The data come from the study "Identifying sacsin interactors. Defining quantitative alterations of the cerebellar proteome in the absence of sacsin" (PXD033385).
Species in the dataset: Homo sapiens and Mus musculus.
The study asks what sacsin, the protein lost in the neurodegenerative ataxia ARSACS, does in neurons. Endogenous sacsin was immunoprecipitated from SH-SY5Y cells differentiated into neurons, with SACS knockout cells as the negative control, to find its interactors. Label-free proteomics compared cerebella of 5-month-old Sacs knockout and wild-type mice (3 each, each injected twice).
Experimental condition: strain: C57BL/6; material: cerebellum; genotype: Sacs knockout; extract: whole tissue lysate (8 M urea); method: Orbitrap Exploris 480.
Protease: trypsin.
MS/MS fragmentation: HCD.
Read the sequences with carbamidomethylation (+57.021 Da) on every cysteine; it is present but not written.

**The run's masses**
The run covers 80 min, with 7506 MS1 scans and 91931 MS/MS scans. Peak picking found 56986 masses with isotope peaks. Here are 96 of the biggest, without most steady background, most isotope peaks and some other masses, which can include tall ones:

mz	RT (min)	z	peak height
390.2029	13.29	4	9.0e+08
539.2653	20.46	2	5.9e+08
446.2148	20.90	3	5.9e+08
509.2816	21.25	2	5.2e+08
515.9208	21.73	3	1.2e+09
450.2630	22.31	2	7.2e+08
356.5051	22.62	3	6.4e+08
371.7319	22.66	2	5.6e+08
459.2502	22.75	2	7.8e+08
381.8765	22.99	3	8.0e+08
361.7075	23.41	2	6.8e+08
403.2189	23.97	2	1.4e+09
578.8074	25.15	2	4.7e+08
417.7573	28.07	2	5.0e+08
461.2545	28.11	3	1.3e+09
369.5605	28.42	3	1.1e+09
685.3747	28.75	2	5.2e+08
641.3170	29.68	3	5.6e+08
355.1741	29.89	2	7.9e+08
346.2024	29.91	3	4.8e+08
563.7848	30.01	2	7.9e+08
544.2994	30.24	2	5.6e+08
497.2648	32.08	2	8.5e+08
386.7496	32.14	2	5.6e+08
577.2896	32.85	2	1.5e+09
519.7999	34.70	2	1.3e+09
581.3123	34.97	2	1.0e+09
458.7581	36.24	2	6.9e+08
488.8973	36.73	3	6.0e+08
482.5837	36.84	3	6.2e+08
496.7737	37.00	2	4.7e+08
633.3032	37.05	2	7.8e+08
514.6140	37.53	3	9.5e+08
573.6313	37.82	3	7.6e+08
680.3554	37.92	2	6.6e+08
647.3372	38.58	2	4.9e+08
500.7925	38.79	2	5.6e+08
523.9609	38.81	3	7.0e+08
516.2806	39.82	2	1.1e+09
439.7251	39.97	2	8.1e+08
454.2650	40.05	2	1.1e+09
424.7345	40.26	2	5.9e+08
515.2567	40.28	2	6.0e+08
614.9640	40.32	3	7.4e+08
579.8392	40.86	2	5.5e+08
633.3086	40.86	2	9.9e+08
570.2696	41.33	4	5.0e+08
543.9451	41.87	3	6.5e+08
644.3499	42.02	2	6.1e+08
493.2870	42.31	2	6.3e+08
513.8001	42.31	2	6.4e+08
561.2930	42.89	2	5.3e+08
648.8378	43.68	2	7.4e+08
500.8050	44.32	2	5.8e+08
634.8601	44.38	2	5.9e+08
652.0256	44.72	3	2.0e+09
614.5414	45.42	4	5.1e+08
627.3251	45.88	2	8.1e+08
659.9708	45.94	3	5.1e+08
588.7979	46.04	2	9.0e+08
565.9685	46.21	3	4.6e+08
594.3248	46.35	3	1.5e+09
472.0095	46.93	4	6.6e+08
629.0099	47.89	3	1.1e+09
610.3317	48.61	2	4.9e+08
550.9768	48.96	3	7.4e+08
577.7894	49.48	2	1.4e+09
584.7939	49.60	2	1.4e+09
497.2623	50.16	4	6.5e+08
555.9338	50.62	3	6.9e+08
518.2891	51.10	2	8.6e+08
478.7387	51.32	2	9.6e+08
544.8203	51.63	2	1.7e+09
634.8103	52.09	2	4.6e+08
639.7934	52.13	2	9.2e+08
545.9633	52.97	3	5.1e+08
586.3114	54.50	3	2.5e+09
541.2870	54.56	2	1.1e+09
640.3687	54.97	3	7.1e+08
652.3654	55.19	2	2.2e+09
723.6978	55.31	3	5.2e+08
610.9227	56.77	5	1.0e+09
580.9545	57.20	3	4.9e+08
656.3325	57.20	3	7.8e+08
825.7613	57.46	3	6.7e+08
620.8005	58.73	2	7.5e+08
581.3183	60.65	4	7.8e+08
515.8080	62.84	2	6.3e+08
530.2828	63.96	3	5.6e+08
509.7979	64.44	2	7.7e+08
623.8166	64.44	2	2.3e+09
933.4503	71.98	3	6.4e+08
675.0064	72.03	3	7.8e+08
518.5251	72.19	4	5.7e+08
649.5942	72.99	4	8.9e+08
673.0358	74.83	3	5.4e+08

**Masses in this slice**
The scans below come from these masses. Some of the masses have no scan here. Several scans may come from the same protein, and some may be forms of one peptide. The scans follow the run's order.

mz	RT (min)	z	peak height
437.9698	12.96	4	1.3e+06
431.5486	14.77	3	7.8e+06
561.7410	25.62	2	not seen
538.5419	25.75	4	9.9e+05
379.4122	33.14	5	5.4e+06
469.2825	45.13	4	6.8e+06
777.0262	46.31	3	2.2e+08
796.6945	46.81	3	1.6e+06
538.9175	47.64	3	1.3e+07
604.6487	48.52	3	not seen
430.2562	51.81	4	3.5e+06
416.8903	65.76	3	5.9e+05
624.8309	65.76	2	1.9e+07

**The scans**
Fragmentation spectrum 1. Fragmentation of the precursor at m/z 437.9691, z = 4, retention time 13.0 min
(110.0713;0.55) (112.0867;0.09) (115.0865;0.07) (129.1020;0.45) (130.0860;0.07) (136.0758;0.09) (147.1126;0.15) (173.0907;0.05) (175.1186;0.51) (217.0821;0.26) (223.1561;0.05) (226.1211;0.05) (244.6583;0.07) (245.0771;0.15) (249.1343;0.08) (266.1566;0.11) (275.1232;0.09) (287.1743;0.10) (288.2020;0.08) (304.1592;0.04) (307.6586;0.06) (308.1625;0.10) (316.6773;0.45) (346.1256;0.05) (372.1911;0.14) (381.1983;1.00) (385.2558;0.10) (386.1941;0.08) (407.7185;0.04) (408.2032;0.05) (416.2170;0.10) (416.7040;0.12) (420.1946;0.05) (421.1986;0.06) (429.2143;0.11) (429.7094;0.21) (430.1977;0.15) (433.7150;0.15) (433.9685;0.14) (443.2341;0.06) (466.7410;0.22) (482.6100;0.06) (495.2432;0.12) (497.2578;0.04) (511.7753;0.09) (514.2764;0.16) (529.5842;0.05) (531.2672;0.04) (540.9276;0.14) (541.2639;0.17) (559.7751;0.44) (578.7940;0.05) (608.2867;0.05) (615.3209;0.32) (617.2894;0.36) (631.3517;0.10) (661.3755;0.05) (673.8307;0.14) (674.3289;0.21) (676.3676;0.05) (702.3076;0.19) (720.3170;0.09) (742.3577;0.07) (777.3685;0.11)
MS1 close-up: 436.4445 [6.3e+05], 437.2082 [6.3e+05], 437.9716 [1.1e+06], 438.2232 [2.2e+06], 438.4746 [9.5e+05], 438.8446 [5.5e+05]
Peak identities:
175.1186 → y1 +R
288.2020 → y2 +I
287.1743 → y4^2+ +ER
416.2170 → y6^2+ +EE
466.7410 → y7^2+ +T
531.2672 → y8^2+ +E
559.7751 → y9^2+ +G
617.2894 → y10^2+ +D
673.8307 → y11^2+ +L
742.3577 → y12^2+ +H
495.2432 → y12^3+
540.9276 → y13^3+ +H
266.1566 → b2 +KH
608.2867 → y10-H2O^2+
249.1343 → b2-NH3
386.1941 → b3-NH3
307.6586 → b5-NH3^2+
433.7150 → prec-NH3^4+
110.0713 → imm H
112.0867 → imm R-NH3
433.9685 → prec-NH3^4+ isotope
541.2639 → y13^3+ isotope
674.3289 → y11^2+ isotope
Putative peptide: KHHLDGETEEERIR
P(correct): 90%

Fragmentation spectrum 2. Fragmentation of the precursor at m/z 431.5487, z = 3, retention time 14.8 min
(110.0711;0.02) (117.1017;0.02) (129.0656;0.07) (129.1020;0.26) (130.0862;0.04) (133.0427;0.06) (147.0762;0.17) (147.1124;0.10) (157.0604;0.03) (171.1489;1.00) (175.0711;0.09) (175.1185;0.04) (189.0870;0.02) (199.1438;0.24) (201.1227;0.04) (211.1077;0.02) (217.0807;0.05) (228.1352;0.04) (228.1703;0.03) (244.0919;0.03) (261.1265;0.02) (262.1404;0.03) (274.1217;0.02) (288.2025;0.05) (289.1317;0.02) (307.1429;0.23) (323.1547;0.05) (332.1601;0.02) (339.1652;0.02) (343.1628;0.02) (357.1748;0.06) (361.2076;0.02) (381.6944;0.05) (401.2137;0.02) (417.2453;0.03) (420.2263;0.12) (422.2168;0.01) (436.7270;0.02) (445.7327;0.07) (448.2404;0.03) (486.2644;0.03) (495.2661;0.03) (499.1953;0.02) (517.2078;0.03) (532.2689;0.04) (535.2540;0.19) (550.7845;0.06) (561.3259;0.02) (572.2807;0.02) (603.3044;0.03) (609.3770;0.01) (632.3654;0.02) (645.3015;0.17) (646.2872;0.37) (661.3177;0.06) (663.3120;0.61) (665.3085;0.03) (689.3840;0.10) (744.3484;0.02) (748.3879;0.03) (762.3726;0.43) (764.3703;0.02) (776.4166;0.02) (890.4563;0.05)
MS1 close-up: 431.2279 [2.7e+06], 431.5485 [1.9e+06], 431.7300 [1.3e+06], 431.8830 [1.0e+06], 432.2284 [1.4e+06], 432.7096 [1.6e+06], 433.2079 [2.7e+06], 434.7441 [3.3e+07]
Peak identities:
175.1185 → y1 +R
288.2025 → y2 +L
417.2453 → y3 +E
532.2689 → y4 +D
661.3177 → y5 +E
890.4563 → y7 +KT
445.7327 → y7^2+
495.2661 → y8^2+ +V
603.3044 → y10^2+ +SE
175.0711 → b2 +SS
436.7270 → y7-H2O^2+
486.2644 → y8-H2O^2+
550.7845 → y9-H2O^2+
157.0604 → b2-H2O
147.0762 → a2
Putative peptide: SSEVKTEDELR
P(correct): 99%

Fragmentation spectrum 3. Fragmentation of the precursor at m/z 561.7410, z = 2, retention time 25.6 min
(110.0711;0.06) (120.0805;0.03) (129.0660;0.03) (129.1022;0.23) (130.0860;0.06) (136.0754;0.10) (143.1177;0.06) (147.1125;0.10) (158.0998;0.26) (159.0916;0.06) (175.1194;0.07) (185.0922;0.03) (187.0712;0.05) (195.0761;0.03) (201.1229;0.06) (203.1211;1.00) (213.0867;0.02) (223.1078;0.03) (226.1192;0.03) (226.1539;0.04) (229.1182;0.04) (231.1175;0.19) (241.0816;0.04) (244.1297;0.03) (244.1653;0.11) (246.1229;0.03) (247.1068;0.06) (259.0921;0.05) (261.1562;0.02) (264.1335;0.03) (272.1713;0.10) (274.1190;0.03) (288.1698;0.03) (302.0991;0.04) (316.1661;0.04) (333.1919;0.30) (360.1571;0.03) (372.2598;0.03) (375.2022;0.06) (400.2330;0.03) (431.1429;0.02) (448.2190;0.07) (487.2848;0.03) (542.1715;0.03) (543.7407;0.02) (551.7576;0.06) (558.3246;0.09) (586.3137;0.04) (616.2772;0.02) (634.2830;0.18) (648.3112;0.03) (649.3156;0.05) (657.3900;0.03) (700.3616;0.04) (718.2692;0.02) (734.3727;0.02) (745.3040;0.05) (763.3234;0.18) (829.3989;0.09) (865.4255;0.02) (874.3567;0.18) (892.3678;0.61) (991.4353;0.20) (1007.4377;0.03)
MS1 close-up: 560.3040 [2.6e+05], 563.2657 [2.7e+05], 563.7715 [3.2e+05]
Peak identities:
147.1125 → y1 +K
333.1919 → y2 +W
448.2190 → y3 +D
634.2830 → y5 +GE
763.3234 → y6 +E
892.3678 → y7 +E
991.4353 → y8 +V
231.1175 → b2 +MV
360.1571 → b3 +E
129.1022 → y1-H2O
130.0860 → y1-NH3
316.1661 → y2-NH3
616.2772 → y5-H2O
874.3567 → y7-H2O
203.1211 → a2
187.0712 → internal-EG
201.1229 → internal-VE-CO
229.1182 → internal-VE
241.0816 → internal-EE-H2O
259.0921 → internal-EE
302.0991 → internal-GED
431.1429 → internal-EGED
159.0916 → imm W
Putative peptide: MVEEGEDWK
P(correct): 99%

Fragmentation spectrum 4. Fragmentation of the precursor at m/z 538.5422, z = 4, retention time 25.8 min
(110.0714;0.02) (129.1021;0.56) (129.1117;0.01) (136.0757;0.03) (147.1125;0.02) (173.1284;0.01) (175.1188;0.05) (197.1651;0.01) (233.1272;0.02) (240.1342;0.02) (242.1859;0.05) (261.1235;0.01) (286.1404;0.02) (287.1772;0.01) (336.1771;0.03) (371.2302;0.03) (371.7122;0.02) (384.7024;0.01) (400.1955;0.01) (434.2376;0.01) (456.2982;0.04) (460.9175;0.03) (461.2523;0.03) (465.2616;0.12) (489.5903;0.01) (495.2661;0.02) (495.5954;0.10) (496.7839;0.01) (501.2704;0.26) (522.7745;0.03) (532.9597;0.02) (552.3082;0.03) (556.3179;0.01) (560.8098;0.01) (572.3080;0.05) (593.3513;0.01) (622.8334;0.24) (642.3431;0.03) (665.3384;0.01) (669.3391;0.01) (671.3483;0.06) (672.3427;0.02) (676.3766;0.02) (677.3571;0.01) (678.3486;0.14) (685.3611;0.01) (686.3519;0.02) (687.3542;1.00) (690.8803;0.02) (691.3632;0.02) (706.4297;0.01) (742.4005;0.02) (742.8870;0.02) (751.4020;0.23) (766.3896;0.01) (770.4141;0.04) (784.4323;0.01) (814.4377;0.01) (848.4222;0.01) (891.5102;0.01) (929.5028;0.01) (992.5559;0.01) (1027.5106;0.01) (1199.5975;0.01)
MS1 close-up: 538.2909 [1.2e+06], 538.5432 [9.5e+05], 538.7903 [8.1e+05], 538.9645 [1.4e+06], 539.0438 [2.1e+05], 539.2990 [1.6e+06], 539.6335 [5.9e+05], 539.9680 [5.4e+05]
Peak identities:
175.1188 → y1 +R
456.2982 → y4 +PAI
593.3513 → y5 +H
706.4297 → y6 +L
891.5102 → y8 +GQ
992.5559 → y9 +T
496.7839 → y9^2+
560.8098 → y10^2+ +Q
642.3431 → y11^2+ +Y
690.8803 → y12^2+ +P
460.9175 → y12^3+
556.3179 → b5
671.3483 → b6 +D
336.1771 → b6^2+
770.4141 → b7 +V
434.2376 → b8^2+ +P
552.3082 → y10-NH3^2+
110.0714 → imm H
129.1117 → imm R
136.0757 → imm Y
461.2523 → y12^3+ isotope
Putative peptide: KREAADVPYQTGQLHPAIR at M+1
P(correct): 90%

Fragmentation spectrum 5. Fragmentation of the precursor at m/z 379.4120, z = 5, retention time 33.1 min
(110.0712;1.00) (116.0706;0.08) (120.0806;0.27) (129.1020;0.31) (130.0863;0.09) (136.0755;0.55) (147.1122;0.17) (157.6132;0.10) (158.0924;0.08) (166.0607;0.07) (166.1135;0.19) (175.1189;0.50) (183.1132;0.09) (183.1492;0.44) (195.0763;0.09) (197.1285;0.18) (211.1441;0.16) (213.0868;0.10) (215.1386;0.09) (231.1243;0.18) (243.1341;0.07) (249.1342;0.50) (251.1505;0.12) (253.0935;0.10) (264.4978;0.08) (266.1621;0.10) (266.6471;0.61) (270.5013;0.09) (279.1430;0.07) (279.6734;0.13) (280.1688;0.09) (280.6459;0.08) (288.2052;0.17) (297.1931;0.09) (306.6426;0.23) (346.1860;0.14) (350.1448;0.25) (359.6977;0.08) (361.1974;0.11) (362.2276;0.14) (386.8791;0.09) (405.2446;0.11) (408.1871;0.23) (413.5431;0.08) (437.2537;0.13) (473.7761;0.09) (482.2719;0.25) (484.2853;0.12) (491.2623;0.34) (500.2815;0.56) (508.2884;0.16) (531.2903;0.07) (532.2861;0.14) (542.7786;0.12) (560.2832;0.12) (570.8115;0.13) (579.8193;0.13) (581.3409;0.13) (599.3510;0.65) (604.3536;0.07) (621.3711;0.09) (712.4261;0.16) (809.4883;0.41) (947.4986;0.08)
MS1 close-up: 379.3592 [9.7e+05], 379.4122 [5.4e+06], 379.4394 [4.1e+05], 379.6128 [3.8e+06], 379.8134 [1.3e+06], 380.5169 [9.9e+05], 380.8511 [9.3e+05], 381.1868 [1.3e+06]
Peak identities:
175.1189 → y1 +R
288.2052 → y2 +L
500.2815 → y4 +ET(-18.01)
599.3510 → y5 +V
712.4261 → y6 +I
809.4883 → y7 +P
405.2446 → y7^2+
473.7761 → y8^2+ +H
531.2903 → y9^2+ +D
579.8193 → y10^2+ +P
386.8791 → y10^3+
266.1621 → b2 +KH
508.2884 → b4 +LE
621.3711 → b5 +I
947.4986 → b8 +NPD
542.7786 → b9^2+ +H
158.0924 → y1-NH3
482.2719 → y4-H2O
581.3409 → y5-H2O
570.8115 → y10-H2O^2+
249.1342 → b2-NH3
491.2623 → b4-NH3
604.3536 → b5-NH3
359.6977 → b6-NH3^2+
183.1492 → internal-PI-CO
197.1285 → internal-T(-18.01)L
211.1441 → internal-PI
213.0868 → internal-PD
215.1386 → internal-LE-CO
243.1341 → internal-LE
251.1505 → internal-HL
253.0935 → internal-DH
350.1448 → internal-PDH
560.2832 → internal-PDHPI
110.0712 → imm H
Putative peptide: KHLEINPDHPIVET(-18.01)LR
P(correct): 65%
Runners-up: KHLEINPDHPIVE(-18.01)TLR (25%)

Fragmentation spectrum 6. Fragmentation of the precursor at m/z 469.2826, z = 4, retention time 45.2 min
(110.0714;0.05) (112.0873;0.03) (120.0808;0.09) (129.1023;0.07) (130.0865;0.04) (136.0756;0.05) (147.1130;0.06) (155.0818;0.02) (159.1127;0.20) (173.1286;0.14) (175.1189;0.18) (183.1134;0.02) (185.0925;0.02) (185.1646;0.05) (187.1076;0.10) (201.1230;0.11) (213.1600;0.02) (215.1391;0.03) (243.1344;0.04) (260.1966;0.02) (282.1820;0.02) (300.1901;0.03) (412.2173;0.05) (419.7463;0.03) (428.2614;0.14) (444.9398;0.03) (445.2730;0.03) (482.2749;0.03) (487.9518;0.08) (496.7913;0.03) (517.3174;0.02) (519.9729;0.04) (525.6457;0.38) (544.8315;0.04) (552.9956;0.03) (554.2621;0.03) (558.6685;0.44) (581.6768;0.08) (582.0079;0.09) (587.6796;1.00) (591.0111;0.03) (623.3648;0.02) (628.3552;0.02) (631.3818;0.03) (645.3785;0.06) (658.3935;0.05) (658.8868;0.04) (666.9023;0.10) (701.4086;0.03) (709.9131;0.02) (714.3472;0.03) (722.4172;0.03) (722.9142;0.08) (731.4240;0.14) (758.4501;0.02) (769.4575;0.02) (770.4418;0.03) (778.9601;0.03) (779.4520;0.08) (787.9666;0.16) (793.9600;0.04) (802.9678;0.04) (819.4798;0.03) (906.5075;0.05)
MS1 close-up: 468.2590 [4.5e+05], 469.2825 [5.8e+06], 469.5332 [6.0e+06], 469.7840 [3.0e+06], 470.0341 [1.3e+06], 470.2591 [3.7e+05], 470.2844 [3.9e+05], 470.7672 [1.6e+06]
Peak identities:
175.1189 → y1 +R
517.3174 → y4 +VSR
645.3785 → y5 +Q
428.2614 → y7^2+ +PI
496.7913 → y8^2+ +H
631.3818 → y10^2+ +LR
666.9023 → y11^2+ +A
444.9398 → y11^3+
731.4240 → y12^2+ +E
487.9518 → y12^3+
787.9666 → y13^2+ +L
525.6457 → y13^3+
558.6685 → y14^3+ +V
587.6796 → y15^3+ +S
201.1230 → b2 +IS
300.1901 → b3 +V
628.3552 → y5-NH3
419.7463 → y7-NH3^2+
658.3935 → y11-NH3^2+
722.4172 → y12-H2O^2+
722.9142 → y12-NH3^2+
778.9601 → y13-H2O^2+
779.4520 → y13-NH3^2+
183.1134 → b2-H2O
282.1820 → b3-H2O
173.1286 → a2
159.1127 → internal-SV-CO
185.1646 → internal-VL-CO
187.1076 → internal-SV
213.1600 → internal-VL
215.1391 → internal-LE-CO
243.1344 → internal-LE
110.0714 → imm H
112.0873 → imm R-NH3
445.2730 → y11^3+ isotope
Putative peptide: ISVLEALRHPIQVSRR
P(correct): 99%

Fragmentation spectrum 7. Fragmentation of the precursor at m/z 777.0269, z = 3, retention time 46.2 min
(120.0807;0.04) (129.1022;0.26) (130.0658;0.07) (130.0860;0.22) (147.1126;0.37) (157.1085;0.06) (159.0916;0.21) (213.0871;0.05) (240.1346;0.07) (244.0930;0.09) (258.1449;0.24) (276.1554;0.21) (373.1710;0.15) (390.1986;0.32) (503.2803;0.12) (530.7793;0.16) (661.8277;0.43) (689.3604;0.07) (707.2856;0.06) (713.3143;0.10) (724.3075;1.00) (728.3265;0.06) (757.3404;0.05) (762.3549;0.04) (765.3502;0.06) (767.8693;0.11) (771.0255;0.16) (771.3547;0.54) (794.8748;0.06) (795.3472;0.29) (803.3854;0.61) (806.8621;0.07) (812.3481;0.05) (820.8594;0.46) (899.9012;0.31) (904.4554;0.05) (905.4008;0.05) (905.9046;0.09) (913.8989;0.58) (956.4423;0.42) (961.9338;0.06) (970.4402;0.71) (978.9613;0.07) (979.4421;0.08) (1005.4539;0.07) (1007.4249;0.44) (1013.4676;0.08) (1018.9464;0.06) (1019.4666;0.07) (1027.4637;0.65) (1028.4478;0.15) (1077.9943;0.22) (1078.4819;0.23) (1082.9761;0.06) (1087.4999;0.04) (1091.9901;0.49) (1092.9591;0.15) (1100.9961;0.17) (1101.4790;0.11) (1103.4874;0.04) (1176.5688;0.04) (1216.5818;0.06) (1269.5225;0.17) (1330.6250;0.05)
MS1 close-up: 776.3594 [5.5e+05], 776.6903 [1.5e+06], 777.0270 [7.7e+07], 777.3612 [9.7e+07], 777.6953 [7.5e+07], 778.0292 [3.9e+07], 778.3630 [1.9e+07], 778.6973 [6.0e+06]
Peak identities:
147.1126 → y1 +K
276.1554 → y2 +E
390.1986 → y3 +N
503.2803 → y4 +L
689.3604 → y5 +W
904.4554 → y7 +SQ
530.7793 → y8^2+ +R
661.8277 → y10^2+ +FD
767.8693 → y12^2+ +PD
803.3854 → y13^2+ +A
1005.4539 → y17^2+
724.3075 → b6
795.3472 → b7 +A
1007.4249 → b9 +PD
1269.5225 → b11 +FD
713.3143 → b12^2+ +R
820.8594 → b14^2+ +SQ
913.8989 → b15^2+ +W
970.4402 → b16^2+ +L
1027.4637 → b17^2+ +N
1091.9901 → b18^2+ +E
129.1022 → y1-H2O
130.0860 → y1-NH3
258.1449 → y2-H2O
130.0658 → y2-NH3^2+
373.1710 → y3-NH3
794.8748 → y13-NH3^2+
1078.4819 → y18-NH3^2+
707.2856 → b6-NH3
812.3481 → b14-NH3^2+
961.9338 → b16-NH3^2+
1018.9464 → b17-NH3^2+
1082.9761 → b18-H2O^2+
771.0255 → prec-H2O^3+
771.3547 → prec-NH3^3+
213.0871 → internal-PD
244.0930 → internal-NE
120.0807 → imm F
159.0916 → imm W
Putative peptide: RYTMGDAPDFDRSQWLNEK
P(correct): 99%

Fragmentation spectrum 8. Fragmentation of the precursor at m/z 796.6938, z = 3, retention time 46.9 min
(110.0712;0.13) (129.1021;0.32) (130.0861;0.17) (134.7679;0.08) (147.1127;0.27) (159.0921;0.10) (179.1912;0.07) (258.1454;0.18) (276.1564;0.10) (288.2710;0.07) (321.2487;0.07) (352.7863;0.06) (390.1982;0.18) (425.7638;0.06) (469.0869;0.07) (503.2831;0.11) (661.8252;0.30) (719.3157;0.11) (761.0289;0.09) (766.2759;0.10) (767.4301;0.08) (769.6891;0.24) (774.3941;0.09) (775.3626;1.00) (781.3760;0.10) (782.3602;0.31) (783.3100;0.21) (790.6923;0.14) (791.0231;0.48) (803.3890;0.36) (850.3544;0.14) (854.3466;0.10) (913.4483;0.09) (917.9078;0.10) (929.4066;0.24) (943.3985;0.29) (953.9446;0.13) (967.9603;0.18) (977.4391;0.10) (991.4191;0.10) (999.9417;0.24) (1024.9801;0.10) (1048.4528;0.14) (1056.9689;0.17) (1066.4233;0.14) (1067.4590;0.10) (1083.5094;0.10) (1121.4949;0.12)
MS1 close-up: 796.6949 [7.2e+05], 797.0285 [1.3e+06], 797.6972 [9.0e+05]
Peak identities:
147.1127 → y1 +K
276.1564 → y2 +E
390.1982 → y3 +N
503.2831 → y4 +L
661.8252 → y10^2+
803.3890 → y13^2+ +APD
783.3100 → b6
854.3466 → b7 +A
1066.4233 → b9 +PD
850.3544 → b14^2+
943.3985 → b15^2+ +W
999.9417 → b16^2+ +L
1056.9689 → b17^2+ +N
1121.4949 → b18^2+ +E
129.1021 → y1-H2O
130.0861 → y1-NH3
258.1454 → y2-H2O
719.3157 → b6-CH4SO
766.2759 → b6-NH3
991.4191 → b16-NH3^2+
1048.4528 → b17-NH3^2+
775.3626 → prec-CH4SO^3+
790.6923 → prec-H2O^3+
791.0231 → prec-NH3^3+
159.0921 → imm W
Putative peptide: (+43.01)-RYTM(+15.99)GDAPDFDRSQWLNEK
P(correct): 25%
Runners-up: other (75%)

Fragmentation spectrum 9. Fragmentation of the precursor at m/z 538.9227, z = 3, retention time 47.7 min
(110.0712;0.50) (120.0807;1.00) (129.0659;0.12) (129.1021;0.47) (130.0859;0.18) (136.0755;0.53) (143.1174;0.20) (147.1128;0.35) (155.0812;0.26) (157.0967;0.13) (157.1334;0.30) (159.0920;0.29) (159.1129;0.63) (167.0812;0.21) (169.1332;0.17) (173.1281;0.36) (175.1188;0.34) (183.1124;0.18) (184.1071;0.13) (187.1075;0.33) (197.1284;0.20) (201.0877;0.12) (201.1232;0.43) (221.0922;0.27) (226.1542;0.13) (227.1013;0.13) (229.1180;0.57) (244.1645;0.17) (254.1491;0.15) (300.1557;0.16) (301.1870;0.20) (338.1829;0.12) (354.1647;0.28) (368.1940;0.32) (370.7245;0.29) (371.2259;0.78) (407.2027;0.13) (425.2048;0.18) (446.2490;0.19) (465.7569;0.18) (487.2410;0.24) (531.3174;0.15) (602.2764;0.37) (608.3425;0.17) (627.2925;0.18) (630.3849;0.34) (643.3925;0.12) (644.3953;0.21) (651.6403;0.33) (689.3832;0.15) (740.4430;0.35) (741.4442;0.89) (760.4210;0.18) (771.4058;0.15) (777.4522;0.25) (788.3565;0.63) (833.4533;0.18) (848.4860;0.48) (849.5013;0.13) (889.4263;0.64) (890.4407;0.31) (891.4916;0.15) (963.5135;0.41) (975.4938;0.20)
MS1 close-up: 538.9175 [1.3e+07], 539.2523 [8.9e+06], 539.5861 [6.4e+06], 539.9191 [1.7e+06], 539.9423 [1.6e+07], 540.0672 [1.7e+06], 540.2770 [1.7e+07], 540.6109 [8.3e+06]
Peak identities:
147.1128 → y1 +K
244.1645 → y2 +P
301.1870 → y3 +G
602.2764 → y6 +DGE
788.3565 → y7 +W
627.2925 → b6
129.1021 → y1-H2O
130.0859 → y1-NH3
226.1542 → y2-H2O
159.0920 → imm W
Putative peptide: QMPGVNVTWDGEGPK
P(correct): 90%

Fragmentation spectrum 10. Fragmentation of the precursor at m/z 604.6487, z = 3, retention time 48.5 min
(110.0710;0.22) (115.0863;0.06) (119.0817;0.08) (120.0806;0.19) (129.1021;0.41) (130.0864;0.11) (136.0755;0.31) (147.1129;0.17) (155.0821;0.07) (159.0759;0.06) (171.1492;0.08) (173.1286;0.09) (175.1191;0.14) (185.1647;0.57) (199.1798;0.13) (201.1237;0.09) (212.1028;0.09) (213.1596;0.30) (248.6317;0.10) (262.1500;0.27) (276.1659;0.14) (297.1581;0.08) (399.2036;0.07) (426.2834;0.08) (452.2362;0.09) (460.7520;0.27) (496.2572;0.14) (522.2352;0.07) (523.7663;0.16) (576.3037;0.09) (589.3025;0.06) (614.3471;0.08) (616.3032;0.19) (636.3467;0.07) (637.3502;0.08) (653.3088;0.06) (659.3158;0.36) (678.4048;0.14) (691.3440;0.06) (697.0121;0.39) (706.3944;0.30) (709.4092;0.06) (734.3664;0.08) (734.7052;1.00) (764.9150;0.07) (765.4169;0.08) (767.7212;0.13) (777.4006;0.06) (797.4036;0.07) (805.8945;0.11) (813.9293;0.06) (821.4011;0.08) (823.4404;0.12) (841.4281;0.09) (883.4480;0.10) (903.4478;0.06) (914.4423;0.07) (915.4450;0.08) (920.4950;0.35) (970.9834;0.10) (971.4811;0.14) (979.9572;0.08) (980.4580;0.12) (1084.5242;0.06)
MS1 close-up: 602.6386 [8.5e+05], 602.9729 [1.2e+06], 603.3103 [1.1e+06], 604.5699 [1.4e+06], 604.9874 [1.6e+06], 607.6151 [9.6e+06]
Peak identities:
147.1129 → y1 +K
276.1659 → y4^2+ +TFR
709.4092 → y6 +GT
823.4404 → y7 +N
920.4950 → y8 +P
460.7520 → y8^2+
614.3471 → y11^2+ +PPI
764.9150 → y14^2+ +PFG
129.1021 → y1-H2O
130.0864 → y1-NH3
452.2362 → y8-NH3^2+
159.0759 → a2
120.0806 → imm F
765.4169 → y14^2+ isotope
Putative peptide: DAPPFGPPIPNGTTFRK
P(correct): 90%

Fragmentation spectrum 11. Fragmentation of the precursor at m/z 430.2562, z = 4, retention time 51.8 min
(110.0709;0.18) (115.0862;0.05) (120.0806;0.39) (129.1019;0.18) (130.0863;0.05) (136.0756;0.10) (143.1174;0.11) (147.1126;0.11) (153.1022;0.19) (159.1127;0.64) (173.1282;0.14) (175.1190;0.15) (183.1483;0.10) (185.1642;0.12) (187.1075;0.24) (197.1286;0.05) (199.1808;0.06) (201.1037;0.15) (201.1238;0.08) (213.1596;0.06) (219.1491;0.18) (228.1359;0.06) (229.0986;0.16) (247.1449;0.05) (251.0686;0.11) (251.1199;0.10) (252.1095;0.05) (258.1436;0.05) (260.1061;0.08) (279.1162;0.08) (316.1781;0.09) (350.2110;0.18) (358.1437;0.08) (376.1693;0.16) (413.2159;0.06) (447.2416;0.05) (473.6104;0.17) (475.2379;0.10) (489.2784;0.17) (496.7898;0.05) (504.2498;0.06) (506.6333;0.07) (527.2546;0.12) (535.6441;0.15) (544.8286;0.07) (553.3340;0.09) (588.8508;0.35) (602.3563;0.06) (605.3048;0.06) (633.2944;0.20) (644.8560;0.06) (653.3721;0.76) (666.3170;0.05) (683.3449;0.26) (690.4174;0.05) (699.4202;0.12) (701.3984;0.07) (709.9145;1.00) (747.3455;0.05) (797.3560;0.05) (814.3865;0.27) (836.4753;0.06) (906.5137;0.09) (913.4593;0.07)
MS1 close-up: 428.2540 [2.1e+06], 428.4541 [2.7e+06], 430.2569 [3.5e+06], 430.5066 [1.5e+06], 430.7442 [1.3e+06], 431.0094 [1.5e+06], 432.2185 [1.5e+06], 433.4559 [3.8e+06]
Compared with scan 6, the neutral mass is about 156.11 Da lighter. Recurring here: scan 6's b2 and y1. Shifted by that mass, divided by the ion's charge: scan 6's y5 to 489.2784 (y4 here), y7^2+ to 350.2110 (y6^2+ here), y10^2+ to 553.3340 (y9^2+ here), y11^2+ to 588.8508 (y10^2+ here), y12^2+ to 653.3721 (y11^2+ here).
Peak identities:
175.1190 → y1 +R
489.2784 → y4 +QVS
602.3563 → y5 +I
699.4202 → y6 +P
350.2110 → y6^2+
836.4753 → y7 +H
496.7898 → y8^2+ +R
553.3340 → y9^2+ +L
588.8508 → y10^2+ +A
653.3721 → y11^2+ +E
709.9145 → y12^2+ +L
473.6104 → y12^3+
506.6333 → y13^3+ +V
535.6441 → y14^3+ +S
201.1238 → b2 +IS
644.8560 → y11-NH3^2+
701.3984 → y12-NH3^2+
173.1282 → a2
159.1127 → internal-SV-CO
185.1642 → internal-VL-CO
187.1075 → internal-SV
213.1596 → internal-VL
228.1359 → internal-QV
110.0709 → imm H
Putative peptide: ISVLEALRHPIQVSR
P(correct): 99%

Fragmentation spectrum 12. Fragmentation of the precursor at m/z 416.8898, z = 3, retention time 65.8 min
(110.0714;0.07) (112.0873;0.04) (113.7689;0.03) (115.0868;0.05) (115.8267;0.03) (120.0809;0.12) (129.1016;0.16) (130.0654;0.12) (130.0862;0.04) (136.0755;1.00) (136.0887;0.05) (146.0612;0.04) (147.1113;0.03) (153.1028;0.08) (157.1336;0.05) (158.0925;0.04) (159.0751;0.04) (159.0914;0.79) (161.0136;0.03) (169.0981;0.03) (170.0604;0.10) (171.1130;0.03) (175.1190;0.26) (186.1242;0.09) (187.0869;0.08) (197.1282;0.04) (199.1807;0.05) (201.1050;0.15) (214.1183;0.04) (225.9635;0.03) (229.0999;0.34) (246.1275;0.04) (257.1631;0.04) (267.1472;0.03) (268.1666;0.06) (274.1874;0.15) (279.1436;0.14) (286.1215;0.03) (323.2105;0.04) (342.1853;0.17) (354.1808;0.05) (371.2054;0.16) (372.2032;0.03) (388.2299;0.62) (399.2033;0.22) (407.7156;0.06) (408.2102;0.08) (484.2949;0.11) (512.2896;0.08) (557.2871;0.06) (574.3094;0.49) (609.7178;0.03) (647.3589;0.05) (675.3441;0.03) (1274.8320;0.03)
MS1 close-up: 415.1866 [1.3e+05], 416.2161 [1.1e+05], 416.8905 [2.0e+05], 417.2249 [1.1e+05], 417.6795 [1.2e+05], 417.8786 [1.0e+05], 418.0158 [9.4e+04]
Peak identities:
175.1190 → y1 +R
274.1874 → y2 +V
388.2299 → y3 +N
574.3094 → y4 +W
229.0999 → b2 +PM
342.1853 → b3 +I
512.2896 → b5 +LG
158.0925 → y1-NH3
257.1631 → y2-NH3
371.2054 → y3-NH3
557.2871 → y4-NH3
279.1436 → y4-NH3^2+
201.1050 → a2
484.2949 → a5
171.1130 → internal-LG
186.1242 → internal-NV-CO
214.1183 → internal-NV
112.0873 → imm R-NH3
136.0755 → imm Y
159.0914 → imm W
Putative peptide: PMILGYWNVR
P(correct): 99%

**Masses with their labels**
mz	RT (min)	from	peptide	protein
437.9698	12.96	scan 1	KHHLDGETEEERIR	Gstm1
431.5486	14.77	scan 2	SSEVKTEDELR	Auh
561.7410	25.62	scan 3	MVEEGEDWK	Pdhx
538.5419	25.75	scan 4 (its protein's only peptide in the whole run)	KREAADVPYQTGQLHPAIR at M+1	Ptprm (rests on one peptide)
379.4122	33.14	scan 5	KHLEINPDHPIVET(-18.01)LR (site uncertain)	Hsp90ab1
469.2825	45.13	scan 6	ISVLEALRHPIQVSRR	Atad3a
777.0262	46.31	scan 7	RYTMGDAPDFDRSQWLNEK	Gstm1
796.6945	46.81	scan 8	(+43.01)-RYTM(+15.99)GDAPDFDRSQWLNEK (only a guess)	Gstm1, if the peptide is right
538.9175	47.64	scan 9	QMPGVNVTWDGEGPK	Pdhx
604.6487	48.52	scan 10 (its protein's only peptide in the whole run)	DAPPFGPPIPNGTTFRK	Sipa1l3 (rests on one peptide)
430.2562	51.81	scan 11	ISVLEALRHPIQVSR	Atad3a
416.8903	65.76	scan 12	PMILGYWNVR	Gstm1
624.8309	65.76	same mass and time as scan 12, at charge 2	PMILGYWNVR	Gstm1

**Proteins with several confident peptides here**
- Scans 1, 7 and 12: 3 peptides of Glutathione S-transferase Mu 1 (Gstm1, P10649). These scans cover residues 2-11, 32-50 and 83-96 of its 218 residues. Scan 8 may belong here too.
- Scans 3 and 9: 2 peptides of Pyruvate dehydrogenase protein X component, mitochondrial (Pdhx, Q8BKZ9). These scans cover residues 131-139 and 342-356 of its 501 residues.
- Scans 6 and 11: 2 peptides of ATPase family AAA domain-containing protein 3A (Atad3a, Q925I1). These scans cover residues 290-305 of its 591 residues.